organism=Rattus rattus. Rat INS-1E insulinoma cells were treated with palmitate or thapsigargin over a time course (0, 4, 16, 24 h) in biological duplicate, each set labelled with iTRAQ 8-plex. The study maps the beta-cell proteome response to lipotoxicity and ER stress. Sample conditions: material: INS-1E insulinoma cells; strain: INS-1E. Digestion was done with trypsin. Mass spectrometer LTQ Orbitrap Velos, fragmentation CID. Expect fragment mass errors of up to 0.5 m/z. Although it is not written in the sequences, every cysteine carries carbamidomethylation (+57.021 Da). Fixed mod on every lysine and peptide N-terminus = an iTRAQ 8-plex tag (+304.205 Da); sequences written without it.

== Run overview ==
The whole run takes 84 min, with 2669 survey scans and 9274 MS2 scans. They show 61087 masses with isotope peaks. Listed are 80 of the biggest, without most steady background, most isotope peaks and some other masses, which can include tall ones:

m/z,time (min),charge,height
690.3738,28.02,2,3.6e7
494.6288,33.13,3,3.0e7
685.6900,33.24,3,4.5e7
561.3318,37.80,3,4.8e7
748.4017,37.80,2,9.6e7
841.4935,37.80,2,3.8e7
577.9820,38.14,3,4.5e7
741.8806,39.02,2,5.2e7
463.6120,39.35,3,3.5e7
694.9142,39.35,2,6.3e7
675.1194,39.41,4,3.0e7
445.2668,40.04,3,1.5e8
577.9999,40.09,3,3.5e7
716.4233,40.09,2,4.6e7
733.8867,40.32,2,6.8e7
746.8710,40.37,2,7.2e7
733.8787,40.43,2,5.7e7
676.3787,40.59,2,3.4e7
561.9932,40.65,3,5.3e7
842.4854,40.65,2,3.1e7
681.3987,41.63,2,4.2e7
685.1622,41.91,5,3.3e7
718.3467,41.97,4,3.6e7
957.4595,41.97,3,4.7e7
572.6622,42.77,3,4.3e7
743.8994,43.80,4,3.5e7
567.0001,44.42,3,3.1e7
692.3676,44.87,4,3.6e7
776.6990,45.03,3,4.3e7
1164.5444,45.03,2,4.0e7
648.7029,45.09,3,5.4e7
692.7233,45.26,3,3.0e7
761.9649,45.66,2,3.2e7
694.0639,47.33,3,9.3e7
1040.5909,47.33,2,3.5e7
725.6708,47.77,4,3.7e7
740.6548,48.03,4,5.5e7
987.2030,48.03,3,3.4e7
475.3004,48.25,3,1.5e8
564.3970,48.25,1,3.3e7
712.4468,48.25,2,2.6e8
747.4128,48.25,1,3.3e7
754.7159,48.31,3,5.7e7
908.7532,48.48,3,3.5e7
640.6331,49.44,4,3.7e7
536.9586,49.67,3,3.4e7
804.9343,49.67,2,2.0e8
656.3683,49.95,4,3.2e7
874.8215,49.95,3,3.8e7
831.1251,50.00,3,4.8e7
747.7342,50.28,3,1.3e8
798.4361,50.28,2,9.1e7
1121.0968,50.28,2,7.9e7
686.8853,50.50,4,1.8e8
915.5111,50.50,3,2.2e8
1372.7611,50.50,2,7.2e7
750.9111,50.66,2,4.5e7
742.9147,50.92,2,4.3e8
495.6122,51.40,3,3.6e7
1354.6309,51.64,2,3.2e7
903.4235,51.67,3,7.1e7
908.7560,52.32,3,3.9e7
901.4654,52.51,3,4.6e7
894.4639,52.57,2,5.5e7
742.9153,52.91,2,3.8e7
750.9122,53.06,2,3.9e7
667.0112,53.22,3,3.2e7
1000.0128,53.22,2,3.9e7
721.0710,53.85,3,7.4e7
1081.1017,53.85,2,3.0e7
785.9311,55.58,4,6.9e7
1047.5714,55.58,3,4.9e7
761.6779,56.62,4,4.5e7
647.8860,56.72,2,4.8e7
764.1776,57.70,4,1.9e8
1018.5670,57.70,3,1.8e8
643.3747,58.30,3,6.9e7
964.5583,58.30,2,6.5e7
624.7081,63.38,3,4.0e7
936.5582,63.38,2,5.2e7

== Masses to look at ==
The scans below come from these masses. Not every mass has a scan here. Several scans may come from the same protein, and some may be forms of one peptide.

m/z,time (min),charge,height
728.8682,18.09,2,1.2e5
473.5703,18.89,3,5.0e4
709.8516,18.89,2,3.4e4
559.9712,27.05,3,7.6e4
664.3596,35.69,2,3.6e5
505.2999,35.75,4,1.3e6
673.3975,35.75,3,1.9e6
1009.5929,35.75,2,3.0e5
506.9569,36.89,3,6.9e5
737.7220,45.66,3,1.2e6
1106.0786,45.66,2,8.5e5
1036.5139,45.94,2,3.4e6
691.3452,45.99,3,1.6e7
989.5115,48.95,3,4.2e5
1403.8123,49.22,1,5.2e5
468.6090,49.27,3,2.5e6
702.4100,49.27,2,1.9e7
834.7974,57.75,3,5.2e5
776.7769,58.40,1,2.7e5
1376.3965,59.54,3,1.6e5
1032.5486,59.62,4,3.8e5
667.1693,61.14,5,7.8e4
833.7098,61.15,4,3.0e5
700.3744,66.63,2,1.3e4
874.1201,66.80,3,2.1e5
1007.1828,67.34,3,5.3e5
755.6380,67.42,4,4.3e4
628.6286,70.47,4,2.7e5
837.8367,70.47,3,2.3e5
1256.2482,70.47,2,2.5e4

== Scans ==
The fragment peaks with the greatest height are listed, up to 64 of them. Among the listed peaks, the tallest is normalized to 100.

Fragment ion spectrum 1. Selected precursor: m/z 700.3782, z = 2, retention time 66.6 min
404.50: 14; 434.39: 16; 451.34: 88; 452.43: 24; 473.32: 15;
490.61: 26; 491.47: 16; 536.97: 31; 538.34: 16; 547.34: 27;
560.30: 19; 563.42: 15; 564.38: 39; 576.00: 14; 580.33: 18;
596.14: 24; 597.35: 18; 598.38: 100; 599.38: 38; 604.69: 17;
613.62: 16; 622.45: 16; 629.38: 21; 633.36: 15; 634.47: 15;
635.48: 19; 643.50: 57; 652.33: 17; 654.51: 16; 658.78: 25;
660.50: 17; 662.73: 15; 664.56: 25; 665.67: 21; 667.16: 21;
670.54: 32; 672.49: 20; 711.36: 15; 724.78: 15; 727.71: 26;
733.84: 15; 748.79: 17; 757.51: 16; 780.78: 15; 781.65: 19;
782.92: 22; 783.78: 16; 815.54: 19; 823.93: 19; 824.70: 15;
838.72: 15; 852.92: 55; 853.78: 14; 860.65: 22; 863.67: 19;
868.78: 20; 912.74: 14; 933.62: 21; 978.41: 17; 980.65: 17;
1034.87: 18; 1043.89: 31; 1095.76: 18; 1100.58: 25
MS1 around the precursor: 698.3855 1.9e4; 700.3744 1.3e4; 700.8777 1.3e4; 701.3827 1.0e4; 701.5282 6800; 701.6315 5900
Top candidate: no confident match

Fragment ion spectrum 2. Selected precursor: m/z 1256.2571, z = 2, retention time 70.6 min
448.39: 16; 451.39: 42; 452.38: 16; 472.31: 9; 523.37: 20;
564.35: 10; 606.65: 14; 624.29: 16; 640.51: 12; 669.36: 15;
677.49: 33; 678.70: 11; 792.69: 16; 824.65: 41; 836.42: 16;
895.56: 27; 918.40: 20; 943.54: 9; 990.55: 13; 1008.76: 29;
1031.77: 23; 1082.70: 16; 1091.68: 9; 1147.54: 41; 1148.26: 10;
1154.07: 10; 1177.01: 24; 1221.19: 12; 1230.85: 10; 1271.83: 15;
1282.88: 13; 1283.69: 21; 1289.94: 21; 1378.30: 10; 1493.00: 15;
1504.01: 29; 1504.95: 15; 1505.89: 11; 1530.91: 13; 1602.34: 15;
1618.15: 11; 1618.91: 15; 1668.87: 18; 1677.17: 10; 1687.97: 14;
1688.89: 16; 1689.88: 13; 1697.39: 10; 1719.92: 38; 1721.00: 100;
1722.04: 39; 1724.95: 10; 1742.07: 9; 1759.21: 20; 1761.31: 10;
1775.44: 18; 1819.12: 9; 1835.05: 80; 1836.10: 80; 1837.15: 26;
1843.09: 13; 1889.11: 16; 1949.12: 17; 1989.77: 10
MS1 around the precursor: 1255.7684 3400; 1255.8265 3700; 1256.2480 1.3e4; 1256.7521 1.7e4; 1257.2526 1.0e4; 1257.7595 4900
Top candidate: FATEAAITILRIDDLIK
Estimated confidence: 99%
Peaks accounted for: y1+ (451.39); y2+ (564.35); y3+ (677.49); y4+ (792.69); y7+ (1177.01); y8+ (1289.94); y10+ (1504.01); y12+ (1687.97); y13+ (1759.21); b2+ (523.37); b3+ (624.29); b5+ (824.65); b6+ (895.56); b7+ (1008.76); b13+ (1719.92); b14+ (1835.05); y8-H2O+ (1271.83); y13-NH3+ (1742.07); b7-H2O+ (990.55); b8-H2O+ (1091.68); y10+ 13C (1504.95); y12+ 13C (1688.89); b14+ 13C (1836.10)

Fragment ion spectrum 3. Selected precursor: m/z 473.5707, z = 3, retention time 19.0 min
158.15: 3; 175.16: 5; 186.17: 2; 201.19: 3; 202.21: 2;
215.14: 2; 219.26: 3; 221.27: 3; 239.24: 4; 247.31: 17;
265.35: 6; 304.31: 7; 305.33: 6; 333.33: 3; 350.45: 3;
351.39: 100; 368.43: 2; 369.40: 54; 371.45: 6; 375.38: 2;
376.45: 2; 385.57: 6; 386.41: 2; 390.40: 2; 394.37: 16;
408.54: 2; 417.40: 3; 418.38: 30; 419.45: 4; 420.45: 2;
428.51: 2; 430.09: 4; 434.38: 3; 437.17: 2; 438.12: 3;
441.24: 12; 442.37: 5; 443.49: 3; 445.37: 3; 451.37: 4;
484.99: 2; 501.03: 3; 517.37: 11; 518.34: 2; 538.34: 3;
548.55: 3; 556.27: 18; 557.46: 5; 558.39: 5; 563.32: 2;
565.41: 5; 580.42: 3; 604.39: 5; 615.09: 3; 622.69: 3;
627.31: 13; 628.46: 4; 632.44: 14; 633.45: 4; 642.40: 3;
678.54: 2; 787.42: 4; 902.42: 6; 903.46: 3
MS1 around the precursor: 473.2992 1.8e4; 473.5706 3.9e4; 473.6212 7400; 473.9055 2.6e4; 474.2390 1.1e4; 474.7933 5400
Top candidate: LVDCADHER
Estimated confidence: 99%
Peaks accounted for: y1+ (175.16); y3+ (441.24); y4+ (556.27); y5+ (627.31); y6+ (787.42); y6++ (394.37); y7+ (902.42); b1+ (418.38); b2+ (517.37); b3+ (632.44); y1-NH3+ (158.15); a3+ (604.39); b1+ 13C (419.45); y3+ 13C (442.37); b2+ 13C (518.34); y4+ 13C (557.46); y5+ 13C (628.46); b3+ 13C (633.45); y7+ 13C (903.46)

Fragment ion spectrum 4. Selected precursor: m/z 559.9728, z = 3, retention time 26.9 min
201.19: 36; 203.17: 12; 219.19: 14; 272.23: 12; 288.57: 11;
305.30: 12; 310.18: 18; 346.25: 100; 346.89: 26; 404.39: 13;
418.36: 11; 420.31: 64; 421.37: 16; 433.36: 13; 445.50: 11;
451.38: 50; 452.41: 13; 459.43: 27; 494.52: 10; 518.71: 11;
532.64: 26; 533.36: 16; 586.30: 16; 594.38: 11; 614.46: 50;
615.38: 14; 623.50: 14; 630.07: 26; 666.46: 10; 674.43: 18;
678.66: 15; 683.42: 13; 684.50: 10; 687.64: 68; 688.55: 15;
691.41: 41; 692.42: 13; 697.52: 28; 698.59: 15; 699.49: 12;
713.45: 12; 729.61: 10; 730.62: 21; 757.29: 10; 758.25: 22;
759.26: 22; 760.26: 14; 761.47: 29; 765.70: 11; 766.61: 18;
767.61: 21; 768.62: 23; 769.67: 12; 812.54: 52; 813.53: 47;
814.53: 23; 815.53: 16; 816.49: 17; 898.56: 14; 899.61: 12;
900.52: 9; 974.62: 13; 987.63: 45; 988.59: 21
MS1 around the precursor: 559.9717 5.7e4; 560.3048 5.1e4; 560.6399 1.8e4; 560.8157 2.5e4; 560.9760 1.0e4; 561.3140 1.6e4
Top candidate: DRDPEFYK
Estimated confidence: 99%
Peaks accounted for: y1+ (451.38); y2+ (614.46); y3+ (761.47); y5+ (987.63); y5++ (494.52); y7++ (630.07); b1+ (420.31); b3+ (691.41); b3++ (346.25); b5++ (459.43); y1-H2O+ (433.36); b3-NH3+ (674.43); b1+ 13C (421.37); y1+ 13C (452.41); y2+ 13C (615.38); b3+ 13C (692.42); y5+ 13C (988.59)

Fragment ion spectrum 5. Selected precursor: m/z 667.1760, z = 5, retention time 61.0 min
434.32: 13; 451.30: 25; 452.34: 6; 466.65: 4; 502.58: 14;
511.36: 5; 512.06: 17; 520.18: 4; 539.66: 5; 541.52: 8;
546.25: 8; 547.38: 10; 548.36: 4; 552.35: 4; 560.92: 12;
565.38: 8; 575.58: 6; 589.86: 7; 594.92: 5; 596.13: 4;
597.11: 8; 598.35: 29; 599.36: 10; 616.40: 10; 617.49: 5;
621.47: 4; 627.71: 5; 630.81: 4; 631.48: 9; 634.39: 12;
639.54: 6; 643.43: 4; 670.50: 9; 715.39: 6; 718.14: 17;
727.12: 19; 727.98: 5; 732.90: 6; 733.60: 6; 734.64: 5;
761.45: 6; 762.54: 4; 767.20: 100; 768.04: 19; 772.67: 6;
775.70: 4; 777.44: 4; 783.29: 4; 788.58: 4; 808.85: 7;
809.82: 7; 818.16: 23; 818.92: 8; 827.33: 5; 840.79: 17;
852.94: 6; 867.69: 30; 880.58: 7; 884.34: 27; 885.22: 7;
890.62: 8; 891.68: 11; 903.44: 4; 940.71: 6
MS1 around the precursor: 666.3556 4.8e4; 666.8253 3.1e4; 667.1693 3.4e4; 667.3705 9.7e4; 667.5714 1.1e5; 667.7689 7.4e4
Top candidate: ELSVM(+15.99)NSEELISFPLKEYFK
Estimated confidence: 90%
Peaks accounted for: y1+ (451.30); y2+ (598.35); y3+ (761.45); y7++ (767.20); b1+ (434.32); b2+ (547.38); b3+ (634.39); b5+ (880.58); b10++ (727.12); b3-H2O+ (616.40); b13-H2O++ (891.68); b12-H2O++ or y15+++ (818.16); y1+ 13C (452.34); b2+ 13C (548.36); y2+ 13C (599.36); b3-H2O+ 13C (617.49)

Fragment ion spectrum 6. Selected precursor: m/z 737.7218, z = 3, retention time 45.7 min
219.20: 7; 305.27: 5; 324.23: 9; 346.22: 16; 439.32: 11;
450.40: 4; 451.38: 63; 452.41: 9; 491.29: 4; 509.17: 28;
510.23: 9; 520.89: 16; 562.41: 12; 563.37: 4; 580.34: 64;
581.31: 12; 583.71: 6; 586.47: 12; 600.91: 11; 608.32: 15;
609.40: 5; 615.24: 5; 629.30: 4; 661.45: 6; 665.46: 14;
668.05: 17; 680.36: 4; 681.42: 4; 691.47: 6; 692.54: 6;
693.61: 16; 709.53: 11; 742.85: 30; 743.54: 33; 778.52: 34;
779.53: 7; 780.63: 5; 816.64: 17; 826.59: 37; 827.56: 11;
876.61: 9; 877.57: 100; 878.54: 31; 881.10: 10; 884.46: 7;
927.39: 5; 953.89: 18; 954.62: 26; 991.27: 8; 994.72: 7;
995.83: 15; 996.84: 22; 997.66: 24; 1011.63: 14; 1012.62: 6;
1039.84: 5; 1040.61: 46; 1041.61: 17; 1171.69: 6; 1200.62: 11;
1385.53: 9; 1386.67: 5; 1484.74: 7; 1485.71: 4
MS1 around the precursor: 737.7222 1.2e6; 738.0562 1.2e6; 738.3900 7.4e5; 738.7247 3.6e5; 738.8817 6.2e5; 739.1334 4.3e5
Top candidate: SSGEIVYCGQVFEK
Estimated confidence: 99%
Peaks accounted for: y1+ (451.38); y2+ (580.34); y4+ (826.59); y5+ (954.62); y6+ (1011.63); y7+ (1171.69); y7++ (586.47); y8++ (668.05); b4+ (665.46); b5+ (778.52); b6+ (877.57); b6++ (439.32); b7+ (1040.61); b7++ (520.89); b8+ (1200.62); b8++ (600.91); b9++ (629.30); b10++ (693.61); b11+ (1484.74); b11++ (742.85); b12++ (816.64); b13++ (881.10); y2-H2O+ (562.41); y3-H2O+ (709.53); y1+ 13C (452.41); y2+ 13C (581.31); b5+ 13C (779.53); y4+ 13C (827.56); b6+ 13C (878.54); y6+ 13C (1012.62); b7+ 13C (1041.61); b11+ 13C (1485.71)

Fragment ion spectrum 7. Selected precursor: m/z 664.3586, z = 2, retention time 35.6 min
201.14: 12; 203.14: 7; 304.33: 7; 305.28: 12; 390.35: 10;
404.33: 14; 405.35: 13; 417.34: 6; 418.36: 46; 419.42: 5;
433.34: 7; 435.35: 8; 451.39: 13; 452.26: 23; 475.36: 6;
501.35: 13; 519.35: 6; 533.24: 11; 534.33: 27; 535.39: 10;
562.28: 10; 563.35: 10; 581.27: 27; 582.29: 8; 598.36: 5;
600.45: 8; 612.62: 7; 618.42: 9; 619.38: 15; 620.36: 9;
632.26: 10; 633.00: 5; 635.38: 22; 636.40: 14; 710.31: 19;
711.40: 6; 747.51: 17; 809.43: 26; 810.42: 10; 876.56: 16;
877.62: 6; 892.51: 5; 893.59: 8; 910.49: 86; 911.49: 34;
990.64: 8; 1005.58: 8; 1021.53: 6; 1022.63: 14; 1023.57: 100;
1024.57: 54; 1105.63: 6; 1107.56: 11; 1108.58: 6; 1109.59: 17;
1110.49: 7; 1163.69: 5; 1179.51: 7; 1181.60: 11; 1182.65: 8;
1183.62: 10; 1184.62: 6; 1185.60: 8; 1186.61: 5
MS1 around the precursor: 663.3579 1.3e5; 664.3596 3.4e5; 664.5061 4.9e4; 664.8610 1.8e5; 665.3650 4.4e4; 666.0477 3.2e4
Top candidate: LTVEENYR
Estimated confidence: 99%
Peaks accounted for: y3+ (452.26); y4+ (581.27); y5+ (710.31); y6+ (809.43); y7+ (910.49); b1+ (418.36); b2+ (519.35); b3+ (618.42); b4+ (747.51); b5+ (876.56); b6+ (990.64); y3-NH3+ (435.35); y7-H2O+ (892.51); y7-NH3+ (893.59); b2-H2O+ (501.35); b3-H2O+ (600.45); a1+ (390.35); b1+ 13C (419.42); y4+ 13C (582.29); y5+ 13C (711.40); y6+ 13C (810.42); b5+ 13C (877.62); y7+ 13C (911.49)

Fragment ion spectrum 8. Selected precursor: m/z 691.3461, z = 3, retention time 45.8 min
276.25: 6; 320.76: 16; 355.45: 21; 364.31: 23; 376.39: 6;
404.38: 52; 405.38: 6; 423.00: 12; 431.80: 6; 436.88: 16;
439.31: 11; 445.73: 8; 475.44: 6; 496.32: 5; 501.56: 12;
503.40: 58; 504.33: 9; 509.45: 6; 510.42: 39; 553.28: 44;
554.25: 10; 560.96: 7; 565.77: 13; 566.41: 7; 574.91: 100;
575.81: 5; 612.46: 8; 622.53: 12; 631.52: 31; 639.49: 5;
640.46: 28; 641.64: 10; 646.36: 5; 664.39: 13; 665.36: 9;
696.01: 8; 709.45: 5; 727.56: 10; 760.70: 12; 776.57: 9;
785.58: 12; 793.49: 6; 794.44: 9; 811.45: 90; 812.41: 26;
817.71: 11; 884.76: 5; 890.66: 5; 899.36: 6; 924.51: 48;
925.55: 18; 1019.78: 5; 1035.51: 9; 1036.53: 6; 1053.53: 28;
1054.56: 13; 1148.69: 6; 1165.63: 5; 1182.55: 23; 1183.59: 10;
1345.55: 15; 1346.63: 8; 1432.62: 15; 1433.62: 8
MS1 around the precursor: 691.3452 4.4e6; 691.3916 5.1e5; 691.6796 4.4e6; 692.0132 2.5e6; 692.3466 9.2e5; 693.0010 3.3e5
Top candidate: VVHSYEELEENYTR
Estimated confidence: 99%
Peaks accounted for: y2+ (276.25); y3+ (439.31); y4+ (553.28); y6+ (811.45); y7+ (924.51); y8+ (1053.53); y9+ (1182.55); y10+ (1345.55); y11+ (1432.62); y12++ (785.58); b1+ (404.38); b2+ (503.40); b3+ (640.46); b3++ (320.76); b4+ (727.56); b4++ (364.31); b5++ (445.73); b6+ (1019.78); b6++ (510.42); b7+ (1148.69); b7++ (574.91); b8++ (631.52); b9++ (696.01); b10++ (760.70); b11++ (817.71); y6-H2O+ (793.49); y6-NH3+ (794.44); y8-H2O+ (1035.51); y9-NH3+ (1165.63); y12-H2O++ (776.57); b4-H2O+ (709.45); b7-H2O++ (565.77); a1+ (376.39); a2+ (475.44); a3+ (612.46); b8-H2O++ or b3-H2O+ (622.53); y5-H2O+ or y10-H2O++ (664.39); b1+ 13C (405.38); b2+ 13C (504.33); y4+ 13C (554.25); b3+ 13C (641.64); y6+ 13C (812.41); y7+ 13C (925.55); y8+ 13C (1054.56); y9+ 13C (1183.59); y10+ 13C (1346.63); y11+ 13C (1433.62)

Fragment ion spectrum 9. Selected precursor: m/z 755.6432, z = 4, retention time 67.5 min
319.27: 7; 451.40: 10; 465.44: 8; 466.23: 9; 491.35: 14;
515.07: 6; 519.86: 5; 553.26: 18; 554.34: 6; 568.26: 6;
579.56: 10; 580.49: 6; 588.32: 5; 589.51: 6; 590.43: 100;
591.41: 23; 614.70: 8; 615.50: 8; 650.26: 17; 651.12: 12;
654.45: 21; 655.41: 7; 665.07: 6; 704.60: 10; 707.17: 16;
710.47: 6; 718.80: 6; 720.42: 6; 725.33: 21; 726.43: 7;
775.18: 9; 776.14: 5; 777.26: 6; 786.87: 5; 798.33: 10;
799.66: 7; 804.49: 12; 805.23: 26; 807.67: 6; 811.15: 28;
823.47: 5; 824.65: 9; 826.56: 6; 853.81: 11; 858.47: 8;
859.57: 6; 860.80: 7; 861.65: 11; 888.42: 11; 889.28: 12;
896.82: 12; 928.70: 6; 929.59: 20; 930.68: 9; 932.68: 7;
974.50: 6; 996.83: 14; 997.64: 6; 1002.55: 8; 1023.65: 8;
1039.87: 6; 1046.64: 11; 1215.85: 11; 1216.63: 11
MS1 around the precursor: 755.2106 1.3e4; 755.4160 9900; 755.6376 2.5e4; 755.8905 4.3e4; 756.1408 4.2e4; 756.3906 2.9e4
Top candidate: SVVPGGGAVEAALSIYLENYATSM(+15.99)GSR
Estimated confidence: 90%
Peaks accounted for: y3+ (319.27); y4+ (466.23); y5+ (553.26); y6+ (654.45); y7+ (725.33); y8+ (888.42); y9+ (1002.55); y12++ (704.60); y14++ (804.49); y16++ (896.82); y18++ (996.83); y24++ (1215.85); b2+ (491.35); b3+ (590.43); b7+ (858.47); b8+ (929.59); b8++ (465.44); b10++ (579.56); b13++ (707.17); y5+ 13C (554.34); b3+ 13C (591.41); y6+ 13C (655.41); b8+ 13C (930.68)

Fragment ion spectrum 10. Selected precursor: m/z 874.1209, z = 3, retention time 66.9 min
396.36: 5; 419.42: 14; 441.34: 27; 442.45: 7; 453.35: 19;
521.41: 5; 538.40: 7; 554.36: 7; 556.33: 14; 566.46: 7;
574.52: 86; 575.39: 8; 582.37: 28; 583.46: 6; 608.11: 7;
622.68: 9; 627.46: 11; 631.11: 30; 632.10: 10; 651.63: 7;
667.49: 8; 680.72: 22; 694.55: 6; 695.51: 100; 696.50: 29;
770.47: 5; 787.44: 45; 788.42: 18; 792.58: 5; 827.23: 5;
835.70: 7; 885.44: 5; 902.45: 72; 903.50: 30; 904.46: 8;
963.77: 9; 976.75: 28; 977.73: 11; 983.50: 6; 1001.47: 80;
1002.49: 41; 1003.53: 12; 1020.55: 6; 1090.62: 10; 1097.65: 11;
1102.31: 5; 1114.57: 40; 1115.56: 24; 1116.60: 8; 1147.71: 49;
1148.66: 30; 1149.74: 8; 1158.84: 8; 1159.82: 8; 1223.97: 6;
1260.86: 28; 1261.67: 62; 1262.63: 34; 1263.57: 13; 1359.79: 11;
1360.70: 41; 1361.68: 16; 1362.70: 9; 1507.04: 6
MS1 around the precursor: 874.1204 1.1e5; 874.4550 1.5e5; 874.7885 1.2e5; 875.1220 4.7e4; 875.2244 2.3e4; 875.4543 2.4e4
Relative to scan 3, the neutral mass is about 1201.65 Da heavier. Shared peaks include that scan's y3+, y4+, y5+, y6+ and y7+.
Top candidate: NYLPAINGIVFLVDCADHER
Estimated confidence: 99%
Peaks accounted for: y3+ (441.34); y4+ (556.33); y5+ (627.46); y6+ (787.44); y7+ (902.45); y8+ (1001.47); y9+ (1114.57); y10+ (1261.67); y11+ (1360.70); y17++ (963.77); b1+ (419.42); b2+ (582.37); b3+ (695.51); b4+ (792.58); b6+ (976.75); b8+ (1147.71); b8++ (574.52); b9+ (1260.86); b10+ (1359.79); b11+ (1507.04); b19++ (1223.97); y4-H2O+ (538.40); y6-NH3+ (770.47); y7-NH3+ (885.44); y8-H2O+ (983.50); y9-NH3+ (1097.65); a2+ (554.36); a3+ (667.49); y10++ or b9++ (631.11); b10++ or y18+++ (680.72); b7+ or b17++ (1090.62); y3+ 13C (442.45); b2+ 13C (583.46); b3+ 13C (696.50); y6+ 13C (788.42); y7+ 13C (903.50); b6+ 13C (977.73); y8+ 13C (1002.49); y9+ 13C (1115.56); b8+ 13C (1148.66); y10+ 13C (1262.63); y11+ 13C (1361.68)

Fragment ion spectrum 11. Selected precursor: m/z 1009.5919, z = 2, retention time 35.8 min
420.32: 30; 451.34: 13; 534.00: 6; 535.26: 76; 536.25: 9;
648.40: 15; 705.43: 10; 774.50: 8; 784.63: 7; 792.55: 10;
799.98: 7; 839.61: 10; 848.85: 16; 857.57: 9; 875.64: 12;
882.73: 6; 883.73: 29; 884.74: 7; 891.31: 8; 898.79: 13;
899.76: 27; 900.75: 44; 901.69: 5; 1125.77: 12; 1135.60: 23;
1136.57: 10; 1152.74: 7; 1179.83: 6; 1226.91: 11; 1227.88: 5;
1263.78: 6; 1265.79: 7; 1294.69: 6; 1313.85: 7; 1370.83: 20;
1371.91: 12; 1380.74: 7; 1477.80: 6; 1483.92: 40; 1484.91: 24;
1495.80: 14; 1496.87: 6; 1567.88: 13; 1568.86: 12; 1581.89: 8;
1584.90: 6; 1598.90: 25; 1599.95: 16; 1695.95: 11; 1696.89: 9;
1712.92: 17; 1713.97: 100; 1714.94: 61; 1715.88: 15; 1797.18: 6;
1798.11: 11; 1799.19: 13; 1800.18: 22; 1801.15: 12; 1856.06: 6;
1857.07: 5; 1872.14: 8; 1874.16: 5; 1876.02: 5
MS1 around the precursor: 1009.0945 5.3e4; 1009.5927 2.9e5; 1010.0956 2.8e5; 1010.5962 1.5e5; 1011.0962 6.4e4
Top candidate: DDLGSTLEKK
Estimated confidence: 99%
Peaks accounted for: y1+ (451.34); y2+ (883.73); y4+ (1125.77); y5+ (1226.91); y6+ (1313.85); y7+ (1370.83); y8+ (1483.92); y9+ (1598.90); y9++ (799.98); b1+ (420.32); b2+ (535.26); b3+ (648.40); b4+ (705.43); b5+ (792.55); b8+ (1135.60); b9+ (1567.88); b9++ (784.63); y9-NH3+ (1581.89); b5-H2O+ (774.50); b2+ 13C (536.25); y2+ 13C (884.74); b8+ 13C (1136.57); y5+ 13C (1227.88); y7+ 13C (1371.91); y8+ 13C (1484.91); b9+ 13C (1568.86); y9+ 13C (1599.95)

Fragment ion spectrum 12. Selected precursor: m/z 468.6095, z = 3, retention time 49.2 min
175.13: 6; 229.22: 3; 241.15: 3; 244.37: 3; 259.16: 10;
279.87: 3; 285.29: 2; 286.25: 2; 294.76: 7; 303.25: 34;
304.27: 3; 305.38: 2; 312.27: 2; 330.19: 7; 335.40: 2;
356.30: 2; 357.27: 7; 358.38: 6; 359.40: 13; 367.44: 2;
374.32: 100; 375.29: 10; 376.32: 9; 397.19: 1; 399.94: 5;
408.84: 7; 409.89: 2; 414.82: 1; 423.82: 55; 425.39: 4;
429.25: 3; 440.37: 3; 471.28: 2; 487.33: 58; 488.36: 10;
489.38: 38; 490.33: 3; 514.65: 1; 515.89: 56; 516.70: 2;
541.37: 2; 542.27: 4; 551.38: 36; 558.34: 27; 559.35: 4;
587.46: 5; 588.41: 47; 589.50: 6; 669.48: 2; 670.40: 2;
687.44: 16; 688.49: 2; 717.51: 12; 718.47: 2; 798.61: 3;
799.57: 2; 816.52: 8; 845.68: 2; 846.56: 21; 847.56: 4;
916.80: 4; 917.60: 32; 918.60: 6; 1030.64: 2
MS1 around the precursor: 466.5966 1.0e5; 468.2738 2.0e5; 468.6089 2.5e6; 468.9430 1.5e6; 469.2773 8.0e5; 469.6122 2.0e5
Top candidate: ALVEEALAQR
Estimated confidence: 99%
Peaks accounted for: y1+ (175.13); y2+ (303.25); y3+ (374.32); y4+ (487.33); y4++ (244.37); y5+ (558.34); y5++ (279.87); y6+ (687.44); y7+ (816.52); y7++ (408.84); b2+ (489.38); b3+ (588.41); b4+ (717.51); b4++ (359.40); b5+ (846.56); b5++ (423.82); b6+ (917.60); b7+ (1030.64); b7++ (515.89); b8++ (551.38); y2-NH3+ (286.25); y3-H2O+ (356.30); y3-NH3+ (357.27); y6-H2O++ (335.40); y3+ 13C (375.29); y4+ 13C (488.36); b2+ 13C (490.33); y5+ 13C (559.35); b3+ 13C (589.50); y6+ 13C (688.49); b4+ 13C (718.47); b5+ 13C (847.56); b6+ 13C (918.60)

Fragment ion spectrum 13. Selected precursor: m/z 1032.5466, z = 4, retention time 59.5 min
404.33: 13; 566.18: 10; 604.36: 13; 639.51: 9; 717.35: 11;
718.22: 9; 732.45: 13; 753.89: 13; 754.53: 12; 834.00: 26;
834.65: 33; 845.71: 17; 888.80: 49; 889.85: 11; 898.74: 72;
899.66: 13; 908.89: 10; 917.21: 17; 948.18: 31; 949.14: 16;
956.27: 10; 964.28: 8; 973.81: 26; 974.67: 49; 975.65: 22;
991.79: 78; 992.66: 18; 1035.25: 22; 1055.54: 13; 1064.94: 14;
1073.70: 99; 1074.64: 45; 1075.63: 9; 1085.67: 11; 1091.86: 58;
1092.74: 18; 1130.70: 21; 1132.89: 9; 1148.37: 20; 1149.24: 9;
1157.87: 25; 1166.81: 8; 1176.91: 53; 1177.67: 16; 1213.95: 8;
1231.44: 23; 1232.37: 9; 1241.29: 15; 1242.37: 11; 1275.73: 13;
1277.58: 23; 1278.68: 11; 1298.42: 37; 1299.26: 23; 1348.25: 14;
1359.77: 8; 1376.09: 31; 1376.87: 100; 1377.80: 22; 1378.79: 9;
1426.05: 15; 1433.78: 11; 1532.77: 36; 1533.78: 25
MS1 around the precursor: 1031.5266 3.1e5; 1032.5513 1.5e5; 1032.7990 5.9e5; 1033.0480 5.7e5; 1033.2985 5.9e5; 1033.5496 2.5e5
Top candidate: VAEQLEVGM(+15.99)VGVNEGLISSVECPFGGVKQSGLGR
Estimated confidence: 99%
Peaks accounted for: y13++ (834.00); y14++ (898.74); y15++ (948.18); y16++ (991.79); y17++ (1035.25); y18++ (1091.86); y19++ (1148.37); y20++ (1176.91); y21++ (1241.29); y22++ (1298.42); y24++ (1376.09); y25++ (1426.05); y30+++ (1132.89); b1+ (404.33); b3+ (604.36); b4+ (732.45); b5+ (845.71); b6+ (974.67); b8+ (1130.70); b9+ (1277.58); b11+ (1433.78); b12+ (1532.77); b14++ (888.80); b20++ (1166.81); b21++ (1231.44); b20-H2O++ (1157.87); b7+ or b18++ (1073.70); b6+ 13C (975.65); b9+ 13C (1278.68); b12+ 13C (1533.78)

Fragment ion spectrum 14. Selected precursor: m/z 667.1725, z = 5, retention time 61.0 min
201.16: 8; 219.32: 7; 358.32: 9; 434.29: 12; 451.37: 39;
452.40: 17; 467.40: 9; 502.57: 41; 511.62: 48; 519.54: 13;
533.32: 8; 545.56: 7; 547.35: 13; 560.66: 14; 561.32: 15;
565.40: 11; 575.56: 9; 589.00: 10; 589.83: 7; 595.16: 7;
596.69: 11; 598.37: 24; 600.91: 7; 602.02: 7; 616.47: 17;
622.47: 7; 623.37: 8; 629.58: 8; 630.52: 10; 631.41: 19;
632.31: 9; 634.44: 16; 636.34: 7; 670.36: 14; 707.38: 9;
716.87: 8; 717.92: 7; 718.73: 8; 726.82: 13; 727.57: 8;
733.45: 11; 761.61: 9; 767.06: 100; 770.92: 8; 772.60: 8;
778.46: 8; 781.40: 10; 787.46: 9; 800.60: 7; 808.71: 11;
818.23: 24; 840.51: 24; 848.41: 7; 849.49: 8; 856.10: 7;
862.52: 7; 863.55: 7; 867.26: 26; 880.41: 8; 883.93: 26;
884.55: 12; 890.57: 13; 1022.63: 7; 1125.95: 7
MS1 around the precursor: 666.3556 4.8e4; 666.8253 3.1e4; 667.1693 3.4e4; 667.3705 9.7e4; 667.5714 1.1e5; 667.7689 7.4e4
Same precursor as scan 5 and at about the same time. Recurring here: that scan's b2+, b3+, b5+, b10++, y1+, y2+, y3+ and y7++.
Top candidate: ELSVM(+15.99)NSEELISFPLKEYFK
Estimated confidence: 99%
Peaks accounted for: y1+ (451.37); y2+ (598.37); y3+ (761.61); y4+ (890.57); y7++ (767.06); y8++ (840.51); y16+++ (867.26); b1+ (434.29); b2+ (547.35); b3+ (634.44); b4+ (733.45); b5+ (880.41); b10++ (726.82); b3-H2O+ (616.47); b5-H2O+ (862.52); y15+++ or b12-H2O++ (818.23)

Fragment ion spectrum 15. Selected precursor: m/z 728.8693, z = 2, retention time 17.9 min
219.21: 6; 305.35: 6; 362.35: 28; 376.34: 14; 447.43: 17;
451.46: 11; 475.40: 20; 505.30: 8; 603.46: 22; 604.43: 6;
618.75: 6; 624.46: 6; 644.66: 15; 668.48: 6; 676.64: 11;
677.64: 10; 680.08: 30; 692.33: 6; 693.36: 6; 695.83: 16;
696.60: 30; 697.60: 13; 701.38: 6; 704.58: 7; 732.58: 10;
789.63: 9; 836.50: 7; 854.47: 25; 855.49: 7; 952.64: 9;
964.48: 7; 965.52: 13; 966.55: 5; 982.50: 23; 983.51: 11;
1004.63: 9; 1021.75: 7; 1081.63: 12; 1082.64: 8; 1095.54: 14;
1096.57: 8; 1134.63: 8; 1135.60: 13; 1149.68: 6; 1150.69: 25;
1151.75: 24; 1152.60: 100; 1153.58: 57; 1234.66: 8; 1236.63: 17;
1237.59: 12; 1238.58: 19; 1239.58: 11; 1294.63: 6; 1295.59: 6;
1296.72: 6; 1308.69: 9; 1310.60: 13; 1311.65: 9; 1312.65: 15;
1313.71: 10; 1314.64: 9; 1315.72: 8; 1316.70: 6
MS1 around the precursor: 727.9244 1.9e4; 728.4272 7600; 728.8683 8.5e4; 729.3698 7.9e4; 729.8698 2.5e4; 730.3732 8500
Top candidate: GLQEGYENSR
Estimated confidence: 99%
Peaks accounted for: y3+ (376.34); y4+ (505.30); y5+ (668.48); y7+ (854.47); y8+ (982.50); y9+ (1095.54); b1+ (362.35); b2+ (475.40); b3+ (603.46); b4+ (732.58); b5+ (789.63); b6+ (952.64); b7+ (1081.63); y7-H2O+ (836.50); y8-H2O+ (964.48); y8-NH3+ (965.52); a2+ (447.43); a4+ (704.58); b3+ 13C (604.43); y7+ 13C (855.49); y8-NH3+ 13C (966.55); y8+ 13C (983.51); b7+ 13C (1082.64); y9+ 13C (1096.57)

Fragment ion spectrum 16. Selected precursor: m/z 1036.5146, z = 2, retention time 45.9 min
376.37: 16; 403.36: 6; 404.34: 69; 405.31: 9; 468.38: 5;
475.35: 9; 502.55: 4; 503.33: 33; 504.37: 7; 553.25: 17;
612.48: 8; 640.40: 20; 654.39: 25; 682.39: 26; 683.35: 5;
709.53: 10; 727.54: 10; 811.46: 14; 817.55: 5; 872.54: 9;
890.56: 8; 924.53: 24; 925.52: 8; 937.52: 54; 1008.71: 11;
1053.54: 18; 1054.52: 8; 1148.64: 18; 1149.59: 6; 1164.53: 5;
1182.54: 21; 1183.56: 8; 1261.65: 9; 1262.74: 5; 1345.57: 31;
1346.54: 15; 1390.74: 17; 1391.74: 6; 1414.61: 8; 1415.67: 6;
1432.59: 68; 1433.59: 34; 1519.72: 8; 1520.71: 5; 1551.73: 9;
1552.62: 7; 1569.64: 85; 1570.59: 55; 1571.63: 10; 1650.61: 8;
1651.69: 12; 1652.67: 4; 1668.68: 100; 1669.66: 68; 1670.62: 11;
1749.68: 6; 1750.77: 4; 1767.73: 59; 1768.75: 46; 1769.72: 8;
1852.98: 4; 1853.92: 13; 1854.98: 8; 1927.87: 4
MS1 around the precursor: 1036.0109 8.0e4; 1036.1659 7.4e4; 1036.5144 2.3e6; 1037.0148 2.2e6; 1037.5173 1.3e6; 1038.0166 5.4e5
The same neutral mass as scan 8, at another charge and at about the same time. The peaks in common include that scan's b11++, y4+, y6+, y7+, y8+, y9+, y10+ and y11+.
Top candidate: VVHSYEELEENYTR
Estimated confidence: 99%
Peaks accounted for: y4+ (553.25); y5+ (682.39); y6+ (811.46); y7+ (924.53); y8+ (1053.54); y9+ (1182.54); y10+ (1345.57); y11+ (1432.59); y12+ (1569.64); y13+ (1668.68); b1+ (404.34); b2+ (503.33); b3+ (640.40); b4+ (727.54); b5+ (890.56); b7+ (1148.64); b8+ (1261.65); b9+ (1390.74); b10+ (1519.72); b11++ (817.55); y9-H2O+ (1164.53); y11-H2O+ (1414.61); y12-H2O+ (1551.73); y13-H2O+ (1650.61); y13-NH3+ (1651.69); b4-H2O+ (709.53); b5-H2O+ (872.54); a1+ (376.37); a2+ (475.35); a3+ (612.48); b1+ 13C (405.31); b2+ 13C (504.37); y5+ 13C (683.35); y7+ 13C (925.52); y8+ 13C (1054.52); b7+ 13C (1149.59); y9+ 13C (1183.56); b8+ 13C (1262.74); y10+ 13C (1346.54); b9+ 13C (1391.74); y11+ 13C (1433.59); b10+ 13C (1520.71); y12+ 13C (1570.59); y13-NH3+ 13C (1652.67); y13+ 13C (1669.66)

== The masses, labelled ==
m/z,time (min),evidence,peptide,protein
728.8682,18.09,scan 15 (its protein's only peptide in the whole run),GLQEGYENSR,Ube2o (rests on one peptide)
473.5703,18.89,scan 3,LVDCADHER,Sar1b
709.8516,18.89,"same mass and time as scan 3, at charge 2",LVDCADHER,Sar1b
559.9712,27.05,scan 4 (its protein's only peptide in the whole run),DRDPEFYK,Noc2l (rests on one peptide)
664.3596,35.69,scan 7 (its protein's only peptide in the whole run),LTVEENYR,Mia2 (rests on one peptide)
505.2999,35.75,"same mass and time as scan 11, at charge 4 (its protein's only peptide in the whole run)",DDLGSTLEKK,a variant or close relative of Macroh2a1 (rests on one peptide)
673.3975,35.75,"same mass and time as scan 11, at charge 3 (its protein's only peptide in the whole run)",DDLGSTLEKK,a variant or close relative of Macroh2a1 (rests on one peptide)
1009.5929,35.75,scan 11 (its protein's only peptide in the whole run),DDLGSTLEKK,a variant or close relative of Macroh2a1 (rests on one peptide)
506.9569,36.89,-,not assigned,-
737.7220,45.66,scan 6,SSGEIVYCGQVFEK,Rpl18a
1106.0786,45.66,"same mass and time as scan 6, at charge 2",SSGEIVYCGQVFEK,Rpl18a
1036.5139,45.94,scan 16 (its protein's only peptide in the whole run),VVHSYEELEENYTR,Pc (rests on one peptide)
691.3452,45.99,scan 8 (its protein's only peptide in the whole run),VVHSYEELEENYTR,Pc (rests on one peptide)
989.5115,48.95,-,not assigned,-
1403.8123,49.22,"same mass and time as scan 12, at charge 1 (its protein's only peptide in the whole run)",ALVEEALAQR,Myg1 (rests on one peptide)
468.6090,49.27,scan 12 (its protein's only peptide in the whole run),ALVEEALAQR,Myg1 (rests on one peptide)
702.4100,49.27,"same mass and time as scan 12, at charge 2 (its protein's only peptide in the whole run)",ALVEEALAQR,Myg1 (rests on one peptide)
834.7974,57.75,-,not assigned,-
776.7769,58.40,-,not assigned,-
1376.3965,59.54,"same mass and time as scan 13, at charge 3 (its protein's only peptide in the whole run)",VAEQLEVGM(+15.99)VGVNEGLISSVECPFGGVKQSGLGR,Aldh5a1 (rests on one peptide)
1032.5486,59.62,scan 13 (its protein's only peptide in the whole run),VAEQLEVGM(+15.99)VGVNEGLISSVECPFGGVKQSGLGR,Aldh5a1 (rests on one peptide)
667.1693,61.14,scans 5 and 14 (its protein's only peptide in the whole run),ELSVM(+15.99)NSEELISFPLKEYFK,Morc2 (rests on one peptide)
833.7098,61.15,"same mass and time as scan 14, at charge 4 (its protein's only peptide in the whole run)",ELSVM(+15.99)NSEELISFPLKEYFK,Morc2 (rests on one peptide)
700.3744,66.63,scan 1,not assigned,-
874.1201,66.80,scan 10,NYLPAINGIVFLVDCADHER,Sar1b
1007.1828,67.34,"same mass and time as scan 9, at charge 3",SVVPGGGAVEAALSIYLENYATSM(+15.99)GSR,Tcp1
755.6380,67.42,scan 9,SVVPGGGAVEAALSIYLENYATSM(+15.99)GSR,Tcp1
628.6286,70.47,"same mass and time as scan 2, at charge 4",FATEAAITILRIDDLIK,Tcp1
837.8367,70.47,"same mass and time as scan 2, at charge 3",FATEAAITILRIDDLIK,Tcp1
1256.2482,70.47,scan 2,FATEAAITILRIDDLIK,Tcp1

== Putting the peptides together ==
- Scans 2 and 9: 2 peptides of T-complex protein 1 subunit alpha (Tcp1, P28480, Rattus norvegicus). These scans cover residues 407-433 and 516-532 of its 556 residues.
- Scans 3 and 10: 2 peptides of Small COPII coat GTPase SAR1B (Sar1b, Q5HZY2, Rattus norvegicus). These scans cover residues 88-107 of its 198 residues.